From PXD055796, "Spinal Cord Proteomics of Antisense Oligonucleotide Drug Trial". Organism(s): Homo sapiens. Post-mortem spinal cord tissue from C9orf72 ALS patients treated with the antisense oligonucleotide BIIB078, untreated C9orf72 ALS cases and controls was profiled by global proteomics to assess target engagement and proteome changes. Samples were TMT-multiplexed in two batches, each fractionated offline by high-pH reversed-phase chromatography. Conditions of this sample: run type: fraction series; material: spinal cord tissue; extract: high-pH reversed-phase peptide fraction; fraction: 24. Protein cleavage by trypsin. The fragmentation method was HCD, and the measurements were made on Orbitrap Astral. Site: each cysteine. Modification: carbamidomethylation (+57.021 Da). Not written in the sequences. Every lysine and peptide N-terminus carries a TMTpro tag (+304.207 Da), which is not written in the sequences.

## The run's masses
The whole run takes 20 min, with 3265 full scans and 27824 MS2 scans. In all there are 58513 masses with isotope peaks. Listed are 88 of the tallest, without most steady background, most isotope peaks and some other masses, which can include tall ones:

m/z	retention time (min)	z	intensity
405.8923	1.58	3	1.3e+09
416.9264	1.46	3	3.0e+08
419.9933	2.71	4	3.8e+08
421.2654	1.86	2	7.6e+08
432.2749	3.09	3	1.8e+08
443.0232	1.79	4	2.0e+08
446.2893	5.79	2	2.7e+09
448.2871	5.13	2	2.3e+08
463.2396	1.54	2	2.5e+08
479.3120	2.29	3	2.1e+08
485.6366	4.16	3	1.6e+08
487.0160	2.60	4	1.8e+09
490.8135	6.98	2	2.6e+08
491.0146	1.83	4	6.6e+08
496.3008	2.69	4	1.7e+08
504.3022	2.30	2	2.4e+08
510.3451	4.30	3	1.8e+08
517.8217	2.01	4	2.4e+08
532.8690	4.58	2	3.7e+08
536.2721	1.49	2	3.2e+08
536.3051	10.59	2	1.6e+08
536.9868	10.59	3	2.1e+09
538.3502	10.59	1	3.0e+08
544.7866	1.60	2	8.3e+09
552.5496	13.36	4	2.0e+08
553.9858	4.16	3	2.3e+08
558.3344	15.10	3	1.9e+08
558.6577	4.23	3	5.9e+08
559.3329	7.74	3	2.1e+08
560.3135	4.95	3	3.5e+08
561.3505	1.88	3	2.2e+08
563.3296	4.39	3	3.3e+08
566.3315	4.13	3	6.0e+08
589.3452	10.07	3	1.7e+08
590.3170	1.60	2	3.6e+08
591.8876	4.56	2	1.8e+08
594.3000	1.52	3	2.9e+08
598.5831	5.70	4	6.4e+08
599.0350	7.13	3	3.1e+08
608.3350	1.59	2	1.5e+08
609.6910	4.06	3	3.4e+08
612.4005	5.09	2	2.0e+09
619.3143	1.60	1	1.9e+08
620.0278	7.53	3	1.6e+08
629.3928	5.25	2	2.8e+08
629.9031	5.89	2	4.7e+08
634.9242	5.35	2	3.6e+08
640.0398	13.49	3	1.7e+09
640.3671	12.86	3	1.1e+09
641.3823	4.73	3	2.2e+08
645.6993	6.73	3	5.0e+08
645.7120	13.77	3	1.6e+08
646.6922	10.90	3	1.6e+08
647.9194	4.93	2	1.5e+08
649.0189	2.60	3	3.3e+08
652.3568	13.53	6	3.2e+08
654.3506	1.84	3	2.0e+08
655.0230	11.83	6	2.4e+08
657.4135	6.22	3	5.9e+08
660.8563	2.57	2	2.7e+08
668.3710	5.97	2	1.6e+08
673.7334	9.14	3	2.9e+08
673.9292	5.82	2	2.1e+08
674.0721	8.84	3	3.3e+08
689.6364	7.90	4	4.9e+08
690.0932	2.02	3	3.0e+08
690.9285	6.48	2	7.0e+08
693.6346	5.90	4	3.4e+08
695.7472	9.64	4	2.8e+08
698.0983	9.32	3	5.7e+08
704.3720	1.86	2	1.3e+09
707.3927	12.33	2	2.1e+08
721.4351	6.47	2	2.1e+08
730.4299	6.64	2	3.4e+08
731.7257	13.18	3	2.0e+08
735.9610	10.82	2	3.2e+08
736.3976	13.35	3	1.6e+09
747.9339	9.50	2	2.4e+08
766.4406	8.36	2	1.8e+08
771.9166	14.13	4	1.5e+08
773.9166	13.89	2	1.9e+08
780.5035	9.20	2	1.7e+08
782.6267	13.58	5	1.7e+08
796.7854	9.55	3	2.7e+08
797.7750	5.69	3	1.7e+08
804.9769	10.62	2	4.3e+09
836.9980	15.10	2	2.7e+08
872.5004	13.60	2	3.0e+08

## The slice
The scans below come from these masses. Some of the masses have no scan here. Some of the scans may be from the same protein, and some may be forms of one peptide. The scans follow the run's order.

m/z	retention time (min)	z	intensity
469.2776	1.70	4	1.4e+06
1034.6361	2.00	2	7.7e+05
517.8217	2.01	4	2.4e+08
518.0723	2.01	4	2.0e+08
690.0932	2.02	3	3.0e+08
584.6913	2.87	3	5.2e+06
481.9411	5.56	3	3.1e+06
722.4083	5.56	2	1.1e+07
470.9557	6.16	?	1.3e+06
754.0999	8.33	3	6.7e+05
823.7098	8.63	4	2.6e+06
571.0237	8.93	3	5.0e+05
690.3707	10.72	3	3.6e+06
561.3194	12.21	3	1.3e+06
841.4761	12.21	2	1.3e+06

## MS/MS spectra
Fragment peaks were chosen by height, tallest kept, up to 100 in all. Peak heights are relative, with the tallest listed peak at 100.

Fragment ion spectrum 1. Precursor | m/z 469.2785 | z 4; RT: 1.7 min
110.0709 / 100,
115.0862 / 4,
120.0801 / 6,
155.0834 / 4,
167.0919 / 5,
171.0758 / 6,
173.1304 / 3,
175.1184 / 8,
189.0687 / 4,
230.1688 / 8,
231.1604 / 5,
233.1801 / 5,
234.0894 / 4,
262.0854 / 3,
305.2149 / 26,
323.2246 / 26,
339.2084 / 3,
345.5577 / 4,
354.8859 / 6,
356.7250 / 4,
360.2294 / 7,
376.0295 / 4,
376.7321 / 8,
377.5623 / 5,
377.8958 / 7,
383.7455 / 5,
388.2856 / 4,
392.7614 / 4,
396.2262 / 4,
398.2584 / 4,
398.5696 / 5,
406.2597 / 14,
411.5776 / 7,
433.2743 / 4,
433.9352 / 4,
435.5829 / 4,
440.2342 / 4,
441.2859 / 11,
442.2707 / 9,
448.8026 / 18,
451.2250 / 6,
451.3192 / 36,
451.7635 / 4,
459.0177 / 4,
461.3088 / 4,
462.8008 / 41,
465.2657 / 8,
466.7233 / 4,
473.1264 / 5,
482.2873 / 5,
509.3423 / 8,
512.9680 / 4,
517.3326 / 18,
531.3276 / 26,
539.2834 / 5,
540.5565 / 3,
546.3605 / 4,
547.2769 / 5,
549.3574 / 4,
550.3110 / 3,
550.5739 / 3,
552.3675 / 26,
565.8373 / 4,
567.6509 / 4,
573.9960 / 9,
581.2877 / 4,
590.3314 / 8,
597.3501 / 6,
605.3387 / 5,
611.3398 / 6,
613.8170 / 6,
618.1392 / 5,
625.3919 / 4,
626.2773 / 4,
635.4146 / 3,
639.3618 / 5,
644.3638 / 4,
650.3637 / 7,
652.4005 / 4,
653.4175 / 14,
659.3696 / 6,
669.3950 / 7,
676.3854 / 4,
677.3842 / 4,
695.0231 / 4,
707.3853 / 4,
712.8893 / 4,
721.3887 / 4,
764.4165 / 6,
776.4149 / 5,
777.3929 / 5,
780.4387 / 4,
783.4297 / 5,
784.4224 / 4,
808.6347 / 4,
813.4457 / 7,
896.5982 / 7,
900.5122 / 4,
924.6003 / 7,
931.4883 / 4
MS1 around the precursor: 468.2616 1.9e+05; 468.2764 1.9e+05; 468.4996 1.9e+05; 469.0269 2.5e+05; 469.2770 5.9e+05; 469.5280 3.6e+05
Possible peptides:
- RPPGVLHCTTK, very strong, 99%
From: 2',3'-cyclic-nucleotide 3'-phosphodiesterase (CNP, P09543)
Annotation: 451.3192 -> y1 | 552.3675 -> y2 | 653.4175 -> y3 | 813.4457 -> y4 | 707.3853 -> y10++ | 461.3088 -> b1 | 231.1604 -> b1++ | 356.7250 -> b4++ | 406.2597 -> b5++ | 924.6003 -> b6 | 462.8008 -> b6++ | 531.3276 -> b7++ | 611.3398 -> b8++ | 635.4146 -> y3-H2O | 650.3637 -> y9-NH3++ | 896.5982 -> a6 | 110.0709 -> imm(H) | 305.2149 -> intact tag

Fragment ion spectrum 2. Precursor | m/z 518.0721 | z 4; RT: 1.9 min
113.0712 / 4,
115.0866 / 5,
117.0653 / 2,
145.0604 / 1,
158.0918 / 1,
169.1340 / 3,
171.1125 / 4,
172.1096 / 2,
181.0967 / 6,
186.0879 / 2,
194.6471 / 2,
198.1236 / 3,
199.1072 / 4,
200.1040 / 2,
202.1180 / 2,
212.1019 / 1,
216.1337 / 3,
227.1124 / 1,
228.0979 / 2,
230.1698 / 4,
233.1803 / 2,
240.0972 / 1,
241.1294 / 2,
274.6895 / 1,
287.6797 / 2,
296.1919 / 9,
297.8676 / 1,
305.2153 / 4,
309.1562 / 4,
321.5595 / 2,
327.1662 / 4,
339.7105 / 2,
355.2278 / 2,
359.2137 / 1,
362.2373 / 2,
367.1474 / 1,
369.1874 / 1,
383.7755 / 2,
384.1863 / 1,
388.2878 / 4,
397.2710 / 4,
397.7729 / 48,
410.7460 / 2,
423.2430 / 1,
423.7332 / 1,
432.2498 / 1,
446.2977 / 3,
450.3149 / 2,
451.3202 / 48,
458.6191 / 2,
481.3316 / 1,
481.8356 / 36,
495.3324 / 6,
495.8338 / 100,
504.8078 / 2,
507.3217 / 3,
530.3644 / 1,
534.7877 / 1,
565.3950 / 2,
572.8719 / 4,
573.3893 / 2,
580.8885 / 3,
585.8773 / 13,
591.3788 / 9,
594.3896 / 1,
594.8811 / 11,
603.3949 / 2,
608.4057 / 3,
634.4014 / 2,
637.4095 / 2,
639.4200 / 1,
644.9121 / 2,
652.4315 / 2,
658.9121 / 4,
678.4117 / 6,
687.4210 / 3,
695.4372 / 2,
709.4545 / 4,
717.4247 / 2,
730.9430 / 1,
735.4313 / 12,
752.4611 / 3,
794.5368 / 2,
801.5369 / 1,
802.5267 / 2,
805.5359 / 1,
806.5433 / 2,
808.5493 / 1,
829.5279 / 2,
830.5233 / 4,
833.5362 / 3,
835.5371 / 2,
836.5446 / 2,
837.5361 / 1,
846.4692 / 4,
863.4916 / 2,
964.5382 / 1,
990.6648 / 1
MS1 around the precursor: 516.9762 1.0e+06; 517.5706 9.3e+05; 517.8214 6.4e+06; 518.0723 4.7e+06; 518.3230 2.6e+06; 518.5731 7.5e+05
Possible peptides:
- GKPVPTQ(deam)GSRK isolated at M+1, strong, 85%
From: 2',3'-cyclic-nucleotide 3'-phosphodiesterase (CNP, P09543)
Annotation: 451.3202 -> y1 | 362.2373 -> b1 | 794.5368 -> b2 | 397.7729 -> b2++ | 446.2977 -> b3++ | 990.6648 -> b4 | 495.8338 -> b4++ | 594.8811 -> b6++ | 863.4916 -> y5-NH3 | 432.2498 -> y5-NH3++ | 964.5382 -> y6-NH3 | 585.8773 -> b6-H2O++ | 117.0653 -> internal GS-CO | 145.0604 -> internal GS | 171.1125 -> internal PT-CO | 181.0967 -> internal PT-H2O | 199.1072 -> internal PT | 530.3644 -> internal KP | 305.2153 -> intact tag

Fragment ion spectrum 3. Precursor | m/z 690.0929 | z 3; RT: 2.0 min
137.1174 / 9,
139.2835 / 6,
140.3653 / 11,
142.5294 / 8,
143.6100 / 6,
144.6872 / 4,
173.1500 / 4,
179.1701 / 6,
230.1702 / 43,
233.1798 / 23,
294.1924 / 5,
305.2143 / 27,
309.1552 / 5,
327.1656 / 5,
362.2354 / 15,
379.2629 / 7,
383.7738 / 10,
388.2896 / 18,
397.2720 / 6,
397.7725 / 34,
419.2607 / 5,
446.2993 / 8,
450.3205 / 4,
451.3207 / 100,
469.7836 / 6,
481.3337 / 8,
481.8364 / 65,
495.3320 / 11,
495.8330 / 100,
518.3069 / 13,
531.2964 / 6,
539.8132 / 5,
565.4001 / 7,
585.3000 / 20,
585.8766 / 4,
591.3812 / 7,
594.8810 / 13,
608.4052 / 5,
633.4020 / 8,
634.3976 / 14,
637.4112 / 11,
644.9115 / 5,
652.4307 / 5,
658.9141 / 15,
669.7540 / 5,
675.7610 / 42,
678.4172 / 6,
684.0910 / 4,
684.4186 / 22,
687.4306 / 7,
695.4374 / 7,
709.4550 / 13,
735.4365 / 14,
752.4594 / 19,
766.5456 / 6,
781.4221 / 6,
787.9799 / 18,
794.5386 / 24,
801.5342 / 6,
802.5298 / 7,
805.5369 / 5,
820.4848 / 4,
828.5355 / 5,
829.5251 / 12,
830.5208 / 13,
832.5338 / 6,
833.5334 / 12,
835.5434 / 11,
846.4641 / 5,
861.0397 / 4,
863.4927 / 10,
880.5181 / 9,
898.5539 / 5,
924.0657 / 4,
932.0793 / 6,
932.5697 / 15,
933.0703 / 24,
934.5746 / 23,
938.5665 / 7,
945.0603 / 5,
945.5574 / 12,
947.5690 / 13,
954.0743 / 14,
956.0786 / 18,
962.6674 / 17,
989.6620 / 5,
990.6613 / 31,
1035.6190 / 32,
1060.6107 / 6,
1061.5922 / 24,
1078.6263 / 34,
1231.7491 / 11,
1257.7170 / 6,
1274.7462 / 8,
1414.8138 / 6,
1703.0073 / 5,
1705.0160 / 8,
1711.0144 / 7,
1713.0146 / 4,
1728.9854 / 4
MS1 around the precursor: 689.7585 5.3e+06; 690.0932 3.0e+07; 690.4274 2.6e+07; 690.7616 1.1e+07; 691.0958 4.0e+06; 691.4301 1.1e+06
Possible peptides:
- GKPVPTQGSR(cit)K, strong, 90%
From: 2',3'-cyclic-nucleotide 3'-phosphodiesterase (CNP, P09543)
Annotation: 451.3207 -> y1 | 608.4052 -> y2 | 695.4374 -> y3 | 752.4594 -> y4 | 880.5181 -> y5 | 1078.6263 -> y7 | 539.8132 -> y7++ | 1274.7462 -> y9 | 362.2354 -> b1 | 794.5386 -> b2 | 397.7725 -> b2++ | 446.2993 -> b3++ | 990.6613 -> b4 | 495.8330 -> b4++ | 594.8810 -> b6++ | 658.9141 -> b7++ | 687.4306 -> b8++ | 591.3812 -> y2-NH3 | 678.4172 -> y3-NH3 | 735.4365 -> y4-NH3 | 863.4927 -> y5-NH3 | 1060.6107 -> y7-H2O | 1061.5922 -> y7-NH3 | 531.2964 -> y7-NH3++ | 1257.7170 -> y9-NH3 | 585.8766 -> b6-H2O++ | 766.5456 -> a2 | 962.6674 -> a4 | 684.0910 -> p-H2O+++ | 684.4186 -> p-NH3+++ | 309.1552 -> internal PTQ-H2O | 327.1656 -> internal PTQ | 305.2143 -> intact tag

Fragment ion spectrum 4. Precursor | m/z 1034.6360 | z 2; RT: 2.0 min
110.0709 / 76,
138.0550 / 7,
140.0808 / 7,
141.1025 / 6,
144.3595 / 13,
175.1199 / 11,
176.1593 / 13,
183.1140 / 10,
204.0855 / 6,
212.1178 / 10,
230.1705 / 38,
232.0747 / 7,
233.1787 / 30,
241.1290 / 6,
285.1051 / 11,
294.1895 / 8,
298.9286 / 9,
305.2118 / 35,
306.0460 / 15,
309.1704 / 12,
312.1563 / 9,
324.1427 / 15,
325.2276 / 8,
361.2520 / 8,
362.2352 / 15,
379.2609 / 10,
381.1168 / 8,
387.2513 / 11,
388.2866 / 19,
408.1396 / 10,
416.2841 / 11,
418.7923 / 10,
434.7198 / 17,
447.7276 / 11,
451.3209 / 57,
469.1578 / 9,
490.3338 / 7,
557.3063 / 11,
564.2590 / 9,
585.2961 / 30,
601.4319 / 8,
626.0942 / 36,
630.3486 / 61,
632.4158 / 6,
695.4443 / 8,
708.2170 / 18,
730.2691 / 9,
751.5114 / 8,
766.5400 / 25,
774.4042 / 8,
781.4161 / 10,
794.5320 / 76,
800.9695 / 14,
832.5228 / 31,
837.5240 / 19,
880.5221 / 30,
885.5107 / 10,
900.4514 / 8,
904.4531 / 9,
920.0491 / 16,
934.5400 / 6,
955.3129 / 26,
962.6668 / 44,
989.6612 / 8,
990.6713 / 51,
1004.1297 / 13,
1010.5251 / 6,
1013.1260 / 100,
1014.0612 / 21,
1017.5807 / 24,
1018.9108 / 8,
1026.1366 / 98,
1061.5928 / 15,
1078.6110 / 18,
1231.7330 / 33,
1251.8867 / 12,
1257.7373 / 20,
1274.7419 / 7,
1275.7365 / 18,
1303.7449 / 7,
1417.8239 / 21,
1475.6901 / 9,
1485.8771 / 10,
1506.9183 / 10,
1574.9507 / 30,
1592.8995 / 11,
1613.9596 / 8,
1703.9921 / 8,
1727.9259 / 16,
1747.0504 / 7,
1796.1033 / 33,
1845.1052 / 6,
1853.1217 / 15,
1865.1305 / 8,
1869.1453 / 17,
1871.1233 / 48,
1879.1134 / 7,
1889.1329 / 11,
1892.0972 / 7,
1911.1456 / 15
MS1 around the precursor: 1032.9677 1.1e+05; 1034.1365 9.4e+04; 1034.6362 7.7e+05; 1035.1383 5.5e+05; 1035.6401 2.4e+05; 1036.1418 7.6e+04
Possible peptides:
- GKPVPTQGSR(cit)K, weak, 40%
- GKPVPTQ(deam)GSRK, very weak, 30%
From: 2',3'-cyclic-nucleotide 3'-phosphodiesterase (CNP, P09543), if the peptide is right
Annotation for the leading candidate: 451.3209 -> y1 | 695.4443 -> y3 | 880.5221 -> y5 | 1078.6110 -> y7 | 1274.7419 -> y9 | 362.2352 -> b1 | 794.5320 -> b2 | 990.6713 -> b4 | 1061.5928 -> y7-NH3 | 1257.7373 -> y9-NH3 | 800.9695 -> b10-NH3++ | 766.5400 -> a2 | 962.6668 -> a4 | 1026.1366 -> p-NH3++

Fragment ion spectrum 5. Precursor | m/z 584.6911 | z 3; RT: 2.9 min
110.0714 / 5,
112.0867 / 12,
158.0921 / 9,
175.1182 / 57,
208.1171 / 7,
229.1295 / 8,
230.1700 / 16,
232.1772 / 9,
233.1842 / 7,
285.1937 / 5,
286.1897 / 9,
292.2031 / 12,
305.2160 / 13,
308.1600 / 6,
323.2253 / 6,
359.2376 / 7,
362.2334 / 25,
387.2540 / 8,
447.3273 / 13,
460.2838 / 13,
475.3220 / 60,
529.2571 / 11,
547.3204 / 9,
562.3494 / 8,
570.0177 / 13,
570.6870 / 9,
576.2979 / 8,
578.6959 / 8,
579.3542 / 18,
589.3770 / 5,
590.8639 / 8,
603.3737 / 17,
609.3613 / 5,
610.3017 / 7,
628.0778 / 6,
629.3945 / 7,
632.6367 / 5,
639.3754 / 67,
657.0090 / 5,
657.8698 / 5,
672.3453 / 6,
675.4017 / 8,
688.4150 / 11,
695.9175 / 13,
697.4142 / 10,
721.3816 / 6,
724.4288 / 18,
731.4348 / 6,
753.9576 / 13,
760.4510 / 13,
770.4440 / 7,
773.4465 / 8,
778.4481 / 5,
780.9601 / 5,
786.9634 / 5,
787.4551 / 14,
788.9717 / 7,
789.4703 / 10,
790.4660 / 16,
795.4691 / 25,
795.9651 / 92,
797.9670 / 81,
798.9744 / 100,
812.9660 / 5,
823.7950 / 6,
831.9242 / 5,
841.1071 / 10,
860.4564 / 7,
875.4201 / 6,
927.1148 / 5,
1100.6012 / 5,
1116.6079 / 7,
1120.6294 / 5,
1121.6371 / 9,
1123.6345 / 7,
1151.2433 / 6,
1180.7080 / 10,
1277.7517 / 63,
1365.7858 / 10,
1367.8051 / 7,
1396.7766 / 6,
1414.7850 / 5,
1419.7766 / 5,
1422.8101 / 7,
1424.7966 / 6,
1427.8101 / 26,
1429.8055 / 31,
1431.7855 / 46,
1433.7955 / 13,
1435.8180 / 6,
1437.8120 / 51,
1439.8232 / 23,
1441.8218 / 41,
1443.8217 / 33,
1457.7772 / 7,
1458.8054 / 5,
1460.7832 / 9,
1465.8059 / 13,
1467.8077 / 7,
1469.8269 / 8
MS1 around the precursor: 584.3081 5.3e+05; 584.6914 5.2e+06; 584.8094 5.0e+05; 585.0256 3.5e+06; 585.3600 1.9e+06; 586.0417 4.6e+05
Possible peptides:
- GLPGSGKSTLAR, very strong, 99%
From: 2',3'-cyclic-nucleotide 3'-phosphodiesterase (CNP, P09543)
Annotation: 175.1182 -> y1 | 359.2376 -> y3 | 460.2838 -> y4 | 547.3204 -> y5 | 562.3494 -> y8++ | 1180.7080 -> y9 | 590.8639 -> y9++ | 1277.7517 -> y10 | 639.3754 -> y10++ | 695.9175 -> y11++ | 362.2334 -> b1 | 475.3220 -> b2 | 629.3945 -> b4 | 773.4465 -> b6 | 603.3737 -> b7++ | 697.4142 -> b9++ | 753.9576 -> b10++ | 789.4703 -> b11++ | 158.0921 -> y1-NH3 | 229.1295 -> y2-NH3 | 688.4150 -> b9-H2O++ | 780.9601 -> b11-NH3++ | 447.3273 -> a2 | 578.6959 -> p-H2O+++ | 731.4348 -> internal PGSGK | 112.0867 -> imm(R-NH3) | 305.2160 -> intact tag

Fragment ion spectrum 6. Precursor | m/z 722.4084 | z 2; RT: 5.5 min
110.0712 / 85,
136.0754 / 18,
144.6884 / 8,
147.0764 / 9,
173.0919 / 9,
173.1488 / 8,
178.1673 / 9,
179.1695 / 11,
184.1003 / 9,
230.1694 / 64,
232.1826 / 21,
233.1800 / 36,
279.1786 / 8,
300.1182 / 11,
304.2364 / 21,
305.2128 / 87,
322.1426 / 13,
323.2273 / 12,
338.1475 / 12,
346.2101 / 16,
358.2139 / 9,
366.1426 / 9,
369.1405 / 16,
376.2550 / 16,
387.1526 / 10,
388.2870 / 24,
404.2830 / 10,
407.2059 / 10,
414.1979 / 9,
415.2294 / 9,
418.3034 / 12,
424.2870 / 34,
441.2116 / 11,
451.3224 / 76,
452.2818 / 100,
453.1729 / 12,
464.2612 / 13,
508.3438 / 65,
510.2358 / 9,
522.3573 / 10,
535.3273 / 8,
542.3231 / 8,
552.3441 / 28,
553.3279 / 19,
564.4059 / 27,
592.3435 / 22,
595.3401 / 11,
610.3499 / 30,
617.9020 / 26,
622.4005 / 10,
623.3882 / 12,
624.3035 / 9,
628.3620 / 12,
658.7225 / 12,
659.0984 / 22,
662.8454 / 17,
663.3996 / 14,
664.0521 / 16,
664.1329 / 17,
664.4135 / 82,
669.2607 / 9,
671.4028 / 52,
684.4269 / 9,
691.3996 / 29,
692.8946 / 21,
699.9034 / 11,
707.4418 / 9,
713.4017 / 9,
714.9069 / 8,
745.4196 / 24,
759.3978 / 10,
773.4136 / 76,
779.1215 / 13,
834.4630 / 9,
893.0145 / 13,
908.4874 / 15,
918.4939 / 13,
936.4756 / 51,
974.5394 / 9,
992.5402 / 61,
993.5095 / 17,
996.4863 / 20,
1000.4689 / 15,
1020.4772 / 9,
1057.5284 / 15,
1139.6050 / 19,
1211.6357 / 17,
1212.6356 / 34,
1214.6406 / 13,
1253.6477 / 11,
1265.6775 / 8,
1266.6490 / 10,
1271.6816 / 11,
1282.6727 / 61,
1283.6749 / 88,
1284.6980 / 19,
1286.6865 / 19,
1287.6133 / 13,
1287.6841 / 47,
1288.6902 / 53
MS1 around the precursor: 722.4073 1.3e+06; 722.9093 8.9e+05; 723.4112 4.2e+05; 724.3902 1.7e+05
Possible peptides:
- FTGYYGK, very strong, 98%
From: 2',3'-cyclic-nucleotide 3'-phosphodiesterase (CNP, P09543)
Annotation: 451.3224 -> y1 | 508.3438 -> y2 | 671.4028 -> y3 | 834.4630 -> y4 | 992.5402 -> y6 | 452.2818 -> b1 | 553.3279 -> b2 | 610.3499 -> b3 | 773.4136 -> b4 | 936.4756 -> b5 | 993.5095 -> b6 | 974.5394 -> y6-H2O | 535.3273 -> b2-H2O | 592.3435 -> b3-H2O | 424.2870 -> a1 | 745.4196 -> a4 | 908.4874 -> a5 | 713.4017 -> p-H2O++ | 136.0754 -> imm(Y) | 305.2128 -> intact tag

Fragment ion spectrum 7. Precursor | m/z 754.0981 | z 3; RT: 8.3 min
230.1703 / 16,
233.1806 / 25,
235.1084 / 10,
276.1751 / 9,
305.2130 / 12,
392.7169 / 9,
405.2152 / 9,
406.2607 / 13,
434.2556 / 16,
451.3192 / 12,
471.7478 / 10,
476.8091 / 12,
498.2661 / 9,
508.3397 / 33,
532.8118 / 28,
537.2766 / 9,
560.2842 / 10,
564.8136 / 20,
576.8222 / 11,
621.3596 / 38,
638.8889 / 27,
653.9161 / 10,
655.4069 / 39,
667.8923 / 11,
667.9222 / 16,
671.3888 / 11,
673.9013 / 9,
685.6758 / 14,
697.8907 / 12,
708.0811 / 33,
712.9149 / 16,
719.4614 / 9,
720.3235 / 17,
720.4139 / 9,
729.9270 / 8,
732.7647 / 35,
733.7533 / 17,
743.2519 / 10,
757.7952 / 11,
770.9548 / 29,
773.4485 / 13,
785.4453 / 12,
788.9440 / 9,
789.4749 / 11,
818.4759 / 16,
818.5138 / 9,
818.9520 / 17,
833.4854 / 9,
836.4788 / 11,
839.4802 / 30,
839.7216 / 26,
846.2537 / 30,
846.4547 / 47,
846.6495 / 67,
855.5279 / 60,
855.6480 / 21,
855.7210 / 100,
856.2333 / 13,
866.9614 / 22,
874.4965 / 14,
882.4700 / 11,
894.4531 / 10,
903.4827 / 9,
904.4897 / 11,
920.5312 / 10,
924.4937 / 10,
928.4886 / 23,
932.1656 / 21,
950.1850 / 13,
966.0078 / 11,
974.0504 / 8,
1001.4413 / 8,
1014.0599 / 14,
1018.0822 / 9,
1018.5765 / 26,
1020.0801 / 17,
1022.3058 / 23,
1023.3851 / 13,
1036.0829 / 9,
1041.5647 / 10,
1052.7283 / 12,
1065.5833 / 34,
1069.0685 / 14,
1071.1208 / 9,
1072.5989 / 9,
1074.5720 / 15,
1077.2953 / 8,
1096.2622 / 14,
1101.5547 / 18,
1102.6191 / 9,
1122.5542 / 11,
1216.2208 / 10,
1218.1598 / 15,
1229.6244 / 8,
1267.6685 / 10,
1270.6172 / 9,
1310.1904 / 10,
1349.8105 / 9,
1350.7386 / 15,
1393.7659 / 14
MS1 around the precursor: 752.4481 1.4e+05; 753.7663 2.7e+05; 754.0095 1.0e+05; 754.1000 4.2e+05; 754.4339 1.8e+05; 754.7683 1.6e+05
Possible peptides:
- EKM(ox)DLVTYFGK isolated at M+1, moderate, 80%
From: 2',3'-cyclic-nucleotide 3'-phosphodiesterase (CNP, P09543), if the peptide is right
Annotation: 451.3192 -> y1 | 508.3397 -> y2 | 655.4069 -> y3 | 818.4759 -> y4 | 1018.5765 -> y6 | 434.2556 -> b1 | 564.8136 -> b4++ | 621.3596 -> b5++ | 406.2607 -> a1 | 305.2130 -> intact tag

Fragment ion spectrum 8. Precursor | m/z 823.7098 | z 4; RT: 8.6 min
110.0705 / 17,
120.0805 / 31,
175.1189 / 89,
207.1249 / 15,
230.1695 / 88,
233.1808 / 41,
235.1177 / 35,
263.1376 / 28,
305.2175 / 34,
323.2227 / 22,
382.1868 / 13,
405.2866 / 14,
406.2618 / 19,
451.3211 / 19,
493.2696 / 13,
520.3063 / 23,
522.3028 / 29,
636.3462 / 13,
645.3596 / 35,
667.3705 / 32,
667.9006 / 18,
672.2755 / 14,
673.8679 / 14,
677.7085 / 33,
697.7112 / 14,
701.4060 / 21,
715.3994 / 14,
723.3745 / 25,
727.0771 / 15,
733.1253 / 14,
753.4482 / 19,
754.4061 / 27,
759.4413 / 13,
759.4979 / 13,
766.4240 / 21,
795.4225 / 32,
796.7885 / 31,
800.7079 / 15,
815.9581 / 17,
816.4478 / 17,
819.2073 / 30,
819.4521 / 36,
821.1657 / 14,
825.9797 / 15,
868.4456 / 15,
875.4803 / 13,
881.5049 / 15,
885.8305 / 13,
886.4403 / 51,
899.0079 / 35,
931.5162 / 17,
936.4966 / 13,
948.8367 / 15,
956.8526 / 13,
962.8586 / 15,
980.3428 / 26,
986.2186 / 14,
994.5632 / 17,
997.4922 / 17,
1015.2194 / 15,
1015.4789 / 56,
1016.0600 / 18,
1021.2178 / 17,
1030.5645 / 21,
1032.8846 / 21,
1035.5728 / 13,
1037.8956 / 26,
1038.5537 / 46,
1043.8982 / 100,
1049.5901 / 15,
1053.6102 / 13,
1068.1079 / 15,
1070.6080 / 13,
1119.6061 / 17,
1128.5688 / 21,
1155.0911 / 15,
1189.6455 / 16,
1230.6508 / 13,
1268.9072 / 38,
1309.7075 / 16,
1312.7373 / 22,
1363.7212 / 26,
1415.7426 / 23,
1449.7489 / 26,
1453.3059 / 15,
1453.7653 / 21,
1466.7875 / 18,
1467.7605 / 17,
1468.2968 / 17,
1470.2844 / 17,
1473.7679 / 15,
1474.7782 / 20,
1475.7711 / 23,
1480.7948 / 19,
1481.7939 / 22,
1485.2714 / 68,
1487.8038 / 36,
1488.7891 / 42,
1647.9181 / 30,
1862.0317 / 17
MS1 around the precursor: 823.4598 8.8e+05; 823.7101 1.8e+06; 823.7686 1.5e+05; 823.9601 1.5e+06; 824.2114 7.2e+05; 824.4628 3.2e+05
Possible peptides:
- TNFSNEKTISKLEYSNFSIR isolated at M+1, very strong, 99%
From: Acylphosphatase-2 (ACYP2, P14621)
Annotation: 175.1189 -> y1 | 522.3028 -> y4 | 636.3462 -> y5 | 723.3745 -> y6 | 886.4403 -> y7 | 1015.4789 -> y8 | 1128.5688 -> y9 | 1647.9181 -> y11 | 1862.0317 -> y13 | 931.5162 -> y13++ | 1312.7373 -> y17++ | 875.4803 -> y17+++ | 406.2618 -> b1 | 520.3063 -> b2 | 667.3705 -> b3 | 754.4061 -> b4 | 868.4456 -> b5 | 997.4922 -> b6 | 715.3994 -> b7++ | 759.4413 -> b12+++ | 885.8305 -> b15+++ | 819.2073 -> p-NH3++++ | 120.0805 -> imm(F) | 819.4521 -> p-NH3++++ isotope

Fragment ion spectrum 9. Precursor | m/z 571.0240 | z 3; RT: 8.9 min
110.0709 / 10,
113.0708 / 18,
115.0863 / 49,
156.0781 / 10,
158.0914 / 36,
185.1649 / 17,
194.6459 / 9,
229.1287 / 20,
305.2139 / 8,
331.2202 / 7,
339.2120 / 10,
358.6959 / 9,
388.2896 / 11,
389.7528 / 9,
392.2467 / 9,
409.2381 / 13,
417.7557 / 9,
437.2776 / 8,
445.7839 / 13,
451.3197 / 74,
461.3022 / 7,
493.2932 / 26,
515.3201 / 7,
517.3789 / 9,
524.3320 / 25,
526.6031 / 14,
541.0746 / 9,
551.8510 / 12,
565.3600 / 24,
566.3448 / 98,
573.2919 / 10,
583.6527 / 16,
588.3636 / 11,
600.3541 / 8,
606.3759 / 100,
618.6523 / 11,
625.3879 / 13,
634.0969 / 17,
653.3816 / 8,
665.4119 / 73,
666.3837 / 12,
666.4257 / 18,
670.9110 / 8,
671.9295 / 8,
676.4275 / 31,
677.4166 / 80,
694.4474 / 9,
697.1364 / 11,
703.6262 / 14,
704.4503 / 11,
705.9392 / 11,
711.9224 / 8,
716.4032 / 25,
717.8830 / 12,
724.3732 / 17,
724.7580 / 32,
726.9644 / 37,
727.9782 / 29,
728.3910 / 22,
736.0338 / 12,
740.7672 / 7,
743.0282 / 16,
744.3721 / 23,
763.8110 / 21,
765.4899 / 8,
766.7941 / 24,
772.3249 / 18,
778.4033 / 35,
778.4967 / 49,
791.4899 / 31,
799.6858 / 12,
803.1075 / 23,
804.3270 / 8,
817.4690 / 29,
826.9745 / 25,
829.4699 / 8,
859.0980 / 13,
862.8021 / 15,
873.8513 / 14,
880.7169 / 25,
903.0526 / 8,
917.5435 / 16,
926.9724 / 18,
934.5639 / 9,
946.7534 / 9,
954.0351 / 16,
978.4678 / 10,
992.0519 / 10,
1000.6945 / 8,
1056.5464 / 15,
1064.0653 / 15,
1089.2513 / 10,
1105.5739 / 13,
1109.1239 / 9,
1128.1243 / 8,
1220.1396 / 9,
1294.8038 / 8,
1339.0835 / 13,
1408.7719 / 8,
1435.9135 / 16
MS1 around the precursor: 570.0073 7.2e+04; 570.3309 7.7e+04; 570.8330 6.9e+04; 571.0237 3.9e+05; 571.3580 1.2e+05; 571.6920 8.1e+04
Possible peptides:
- STLARVIVDK isolated at M+1, strong, 90%
From: 2',3'-cyclic-nucleotide 3'-phosphodiesterase (CNP, P09543)
Annotation: 451.3197 -> y1 | 566.3448 -> y2 | 665.4119 -> y3 | 778.4967 -> y4 | 389.7528 -> y4++ | 392.2467 -> b1 | 493.2932 -> b2 | 606.3759 -> b3 | 677.4166 -> b4 | 588.3636 -> b3-H2O | 305.2139 -> intact tag

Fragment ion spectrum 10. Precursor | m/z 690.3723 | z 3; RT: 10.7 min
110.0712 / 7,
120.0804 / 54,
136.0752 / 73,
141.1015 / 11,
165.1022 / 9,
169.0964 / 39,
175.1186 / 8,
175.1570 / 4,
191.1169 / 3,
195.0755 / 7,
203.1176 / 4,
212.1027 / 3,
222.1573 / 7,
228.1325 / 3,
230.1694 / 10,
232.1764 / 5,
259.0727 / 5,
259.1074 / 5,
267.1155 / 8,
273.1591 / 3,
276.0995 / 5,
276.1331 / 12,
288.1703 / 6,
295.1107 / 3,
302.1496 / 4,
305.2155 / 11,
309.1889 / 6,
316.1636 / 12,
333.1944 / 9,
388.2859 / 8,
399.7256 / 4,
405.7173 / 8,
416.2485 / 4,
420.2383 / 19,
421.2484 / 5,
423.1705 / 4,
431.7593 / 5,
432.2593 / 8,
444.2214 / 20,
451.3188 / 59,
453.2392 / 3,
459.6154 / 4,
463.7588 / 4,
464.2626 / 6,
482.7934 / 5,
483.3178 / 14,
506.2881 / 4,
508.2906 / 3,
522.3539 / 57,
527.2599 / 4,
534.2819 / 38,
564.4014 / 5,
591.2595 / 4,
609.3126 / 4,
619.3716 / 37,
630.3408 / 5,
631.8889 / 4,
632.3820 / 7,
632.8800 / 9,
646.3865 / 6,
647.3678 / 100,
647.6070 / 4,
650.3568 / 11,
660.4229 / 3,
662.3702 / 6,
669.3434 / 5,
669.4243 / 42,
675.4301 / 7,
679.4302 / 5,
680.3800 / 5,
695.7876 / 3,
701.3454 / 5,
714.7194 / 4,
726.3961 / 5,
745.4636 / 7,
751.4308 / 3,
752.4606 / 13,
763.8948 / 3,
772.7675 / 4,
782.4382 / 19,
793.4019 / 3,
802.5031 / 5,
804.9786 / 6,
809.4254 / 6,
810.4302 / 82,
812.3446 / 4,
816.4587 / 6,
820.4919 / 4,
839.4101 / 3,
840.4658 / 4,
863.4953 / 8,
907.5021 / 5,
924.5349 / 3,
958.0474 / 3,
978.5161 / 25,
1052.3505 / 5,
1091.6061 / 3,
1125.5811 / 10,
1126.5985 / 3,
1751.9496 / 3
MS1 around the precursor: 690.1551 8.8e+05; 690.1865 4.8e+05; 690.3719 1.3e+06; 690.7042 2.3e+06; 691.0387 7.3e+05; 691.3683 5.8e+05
Possible peptides:
- DNIYPAFQM(ox)FAK, very strong, 99%
From: Solute carrier family 12 member 2 (SLC12A2, P55011)
Annotation: 451.3188 -> y1 | 522.3539 -> y2 | 669.4243 -> y3 | 816.4587 -> y4 | 630.3408 -> y8++ | 420.2383 -> b1 | 534.2819 -> b2 | 647.3678 -> b3 | 810.4302 -> b4 | 978.5161 -> b6 | 1125.5811 -> b7 | 752.4606 -> y4-CH4SO | 793.4019 -> b4-NH3 | 506.2881 -> a2 | 619.3716 -> a3 | 782.4382 -> a4 | 141.1015 -> internal PA-CO | 169.0964 -> internal PA | 228.1325 -> internal NI | 267.1155 -> internal M(ox)F-CO | 276.0995 -> internal QM(ox) | 276.1331 -> internal FQ | 295.1107 -> internal M(ox)F | 316.1636 -> internal PAF | 423.1705 -> internal FQM(ox) | 444.2214 -> internal PAFQ | 591.2595 -> internal PAFQM(ox) | 120.0804 -> imm(F) | 136.0752 -> imm(Y) | 305.2155 -> intact tag

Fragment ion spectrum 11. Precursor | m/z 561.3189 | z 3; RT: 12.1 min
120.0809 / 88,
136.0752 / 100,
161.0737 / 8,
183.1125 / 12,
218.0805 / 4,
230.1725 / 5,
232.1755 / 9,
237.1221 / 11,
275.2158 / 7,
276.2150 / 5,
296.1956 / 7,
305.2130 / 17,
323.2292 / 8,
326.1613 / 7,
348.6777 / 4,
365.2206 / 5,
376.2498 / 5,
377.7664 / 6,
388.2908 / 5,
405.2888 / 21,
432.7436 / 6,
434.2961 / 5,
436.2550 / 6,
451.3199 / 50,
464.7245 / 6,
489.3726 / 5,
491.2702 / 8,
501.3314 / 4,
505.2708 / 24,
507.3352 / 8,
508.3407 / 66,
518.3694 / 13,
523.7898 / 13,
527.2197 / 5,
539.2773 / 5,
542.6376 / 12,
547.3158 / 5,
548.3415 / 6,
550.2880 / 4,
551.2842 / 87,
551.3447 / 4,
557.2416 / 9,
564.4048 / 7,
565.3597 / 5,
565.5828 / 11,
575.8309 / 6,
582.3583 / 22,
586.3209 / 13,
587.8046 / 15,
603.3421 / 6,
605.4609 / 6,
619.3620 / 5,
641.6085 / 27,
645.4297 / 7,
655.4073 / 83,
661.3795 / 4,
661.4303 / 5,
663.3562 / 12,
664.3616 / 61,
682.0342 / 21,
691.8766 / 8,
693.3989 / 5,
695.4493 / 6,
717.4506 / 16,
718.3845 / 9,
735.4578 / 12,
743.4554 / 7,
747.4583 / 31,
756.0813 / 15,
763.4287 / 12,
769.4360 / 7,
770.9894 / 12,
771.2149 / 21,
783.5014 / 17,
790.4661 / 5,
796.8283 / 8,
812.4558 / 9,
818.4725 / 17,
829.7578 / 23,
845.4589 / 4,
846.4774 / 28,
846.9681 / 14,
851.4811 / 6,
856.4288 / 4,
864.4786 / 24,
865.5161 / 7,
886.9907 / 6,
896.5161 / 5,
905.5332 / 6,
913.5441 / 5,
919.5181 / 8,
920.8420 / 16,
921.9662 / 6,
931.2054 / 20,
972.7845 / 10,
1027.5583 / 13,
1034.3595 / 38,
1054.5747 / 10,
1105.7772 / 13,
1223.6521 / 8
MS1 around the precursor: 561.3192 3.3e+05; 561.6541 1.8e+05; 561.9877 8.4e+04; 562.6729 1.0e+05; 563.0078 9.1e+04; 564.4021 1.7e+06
Possible peptides:
- MDLVTYFGK, very strong, 99%
From: 2',3'-cyclic-nucleotide 3'-phosphodiesterase (CNP, P09543)
Annotation: 451.3199 -> y1 | 508.3407 -> y2 | 655.4073 -> y3 | 818.4725 -> y4 | 919.5181 -> y5 | 436.2550 -> b1 | 551.2842 -> b2 | 664.3616 -> b3 | 763.4287 -> b4 | 864.4786 -> b5 | 1027.5583 -> b6 | 434.2961 -> y1-NH3 | 846.4774 -> b5-H2O | 120.0809 -> imm(F) | 136.0752 -> imm(Y) | 305.2130 -> intact tag

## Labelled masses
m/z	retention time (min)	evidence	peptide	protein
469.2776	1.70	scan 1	RPPGVLHCTTK	CNP
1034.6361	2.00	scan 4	GKPVPTQGSR(cit)K (only a guess)	CNP, if the peptide is right
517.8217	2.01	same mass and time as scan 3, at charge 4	GKPVPTQGSR(cit)K	CNP
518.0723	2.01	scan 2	GKPVPTQ(deam)GSRK isolated at M+1	CNP
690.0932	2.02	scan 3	GKPVPTQGSR(cit)K	CNP
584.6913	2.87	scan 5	GLPGSGKSTLAR	CNP
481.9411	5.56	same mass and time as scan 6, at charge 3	FTGYYGK	CNP
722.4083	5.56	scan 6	FTGYYGK	CNP
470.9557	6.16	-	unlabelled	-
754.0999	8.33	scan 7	EKM(ox)DLVTYFGK isolated at M+1 (uncertain)	CNP, if the peptide is right
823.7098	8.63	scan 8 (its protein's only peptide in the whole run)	TNFSNEKTISKLEYSNFSIR isolated at M+1	ACYP2 (rests on one peptide)
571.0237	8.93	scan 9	STLARVIVDK isolated at M+1	CNP
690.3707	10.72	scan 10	DNIYPAFQM(ox)FAK	SLC12A2
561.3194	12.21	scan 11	MDLVTYFGK	CNP
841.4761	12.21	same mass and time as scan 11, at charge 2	MDLVTYFGK	CNP

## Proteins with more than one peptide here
- Scans 1, 2, 3, 5, 6, 9 and 11: 6 peptides of 2',3'-cyclic-nucleotide 3'-phosphodiesterase (CNP, P09543). These scans cover residues 57-73, 236-255 and 394-411 of its 421 residues. Scans 4 and 7 may belong here too.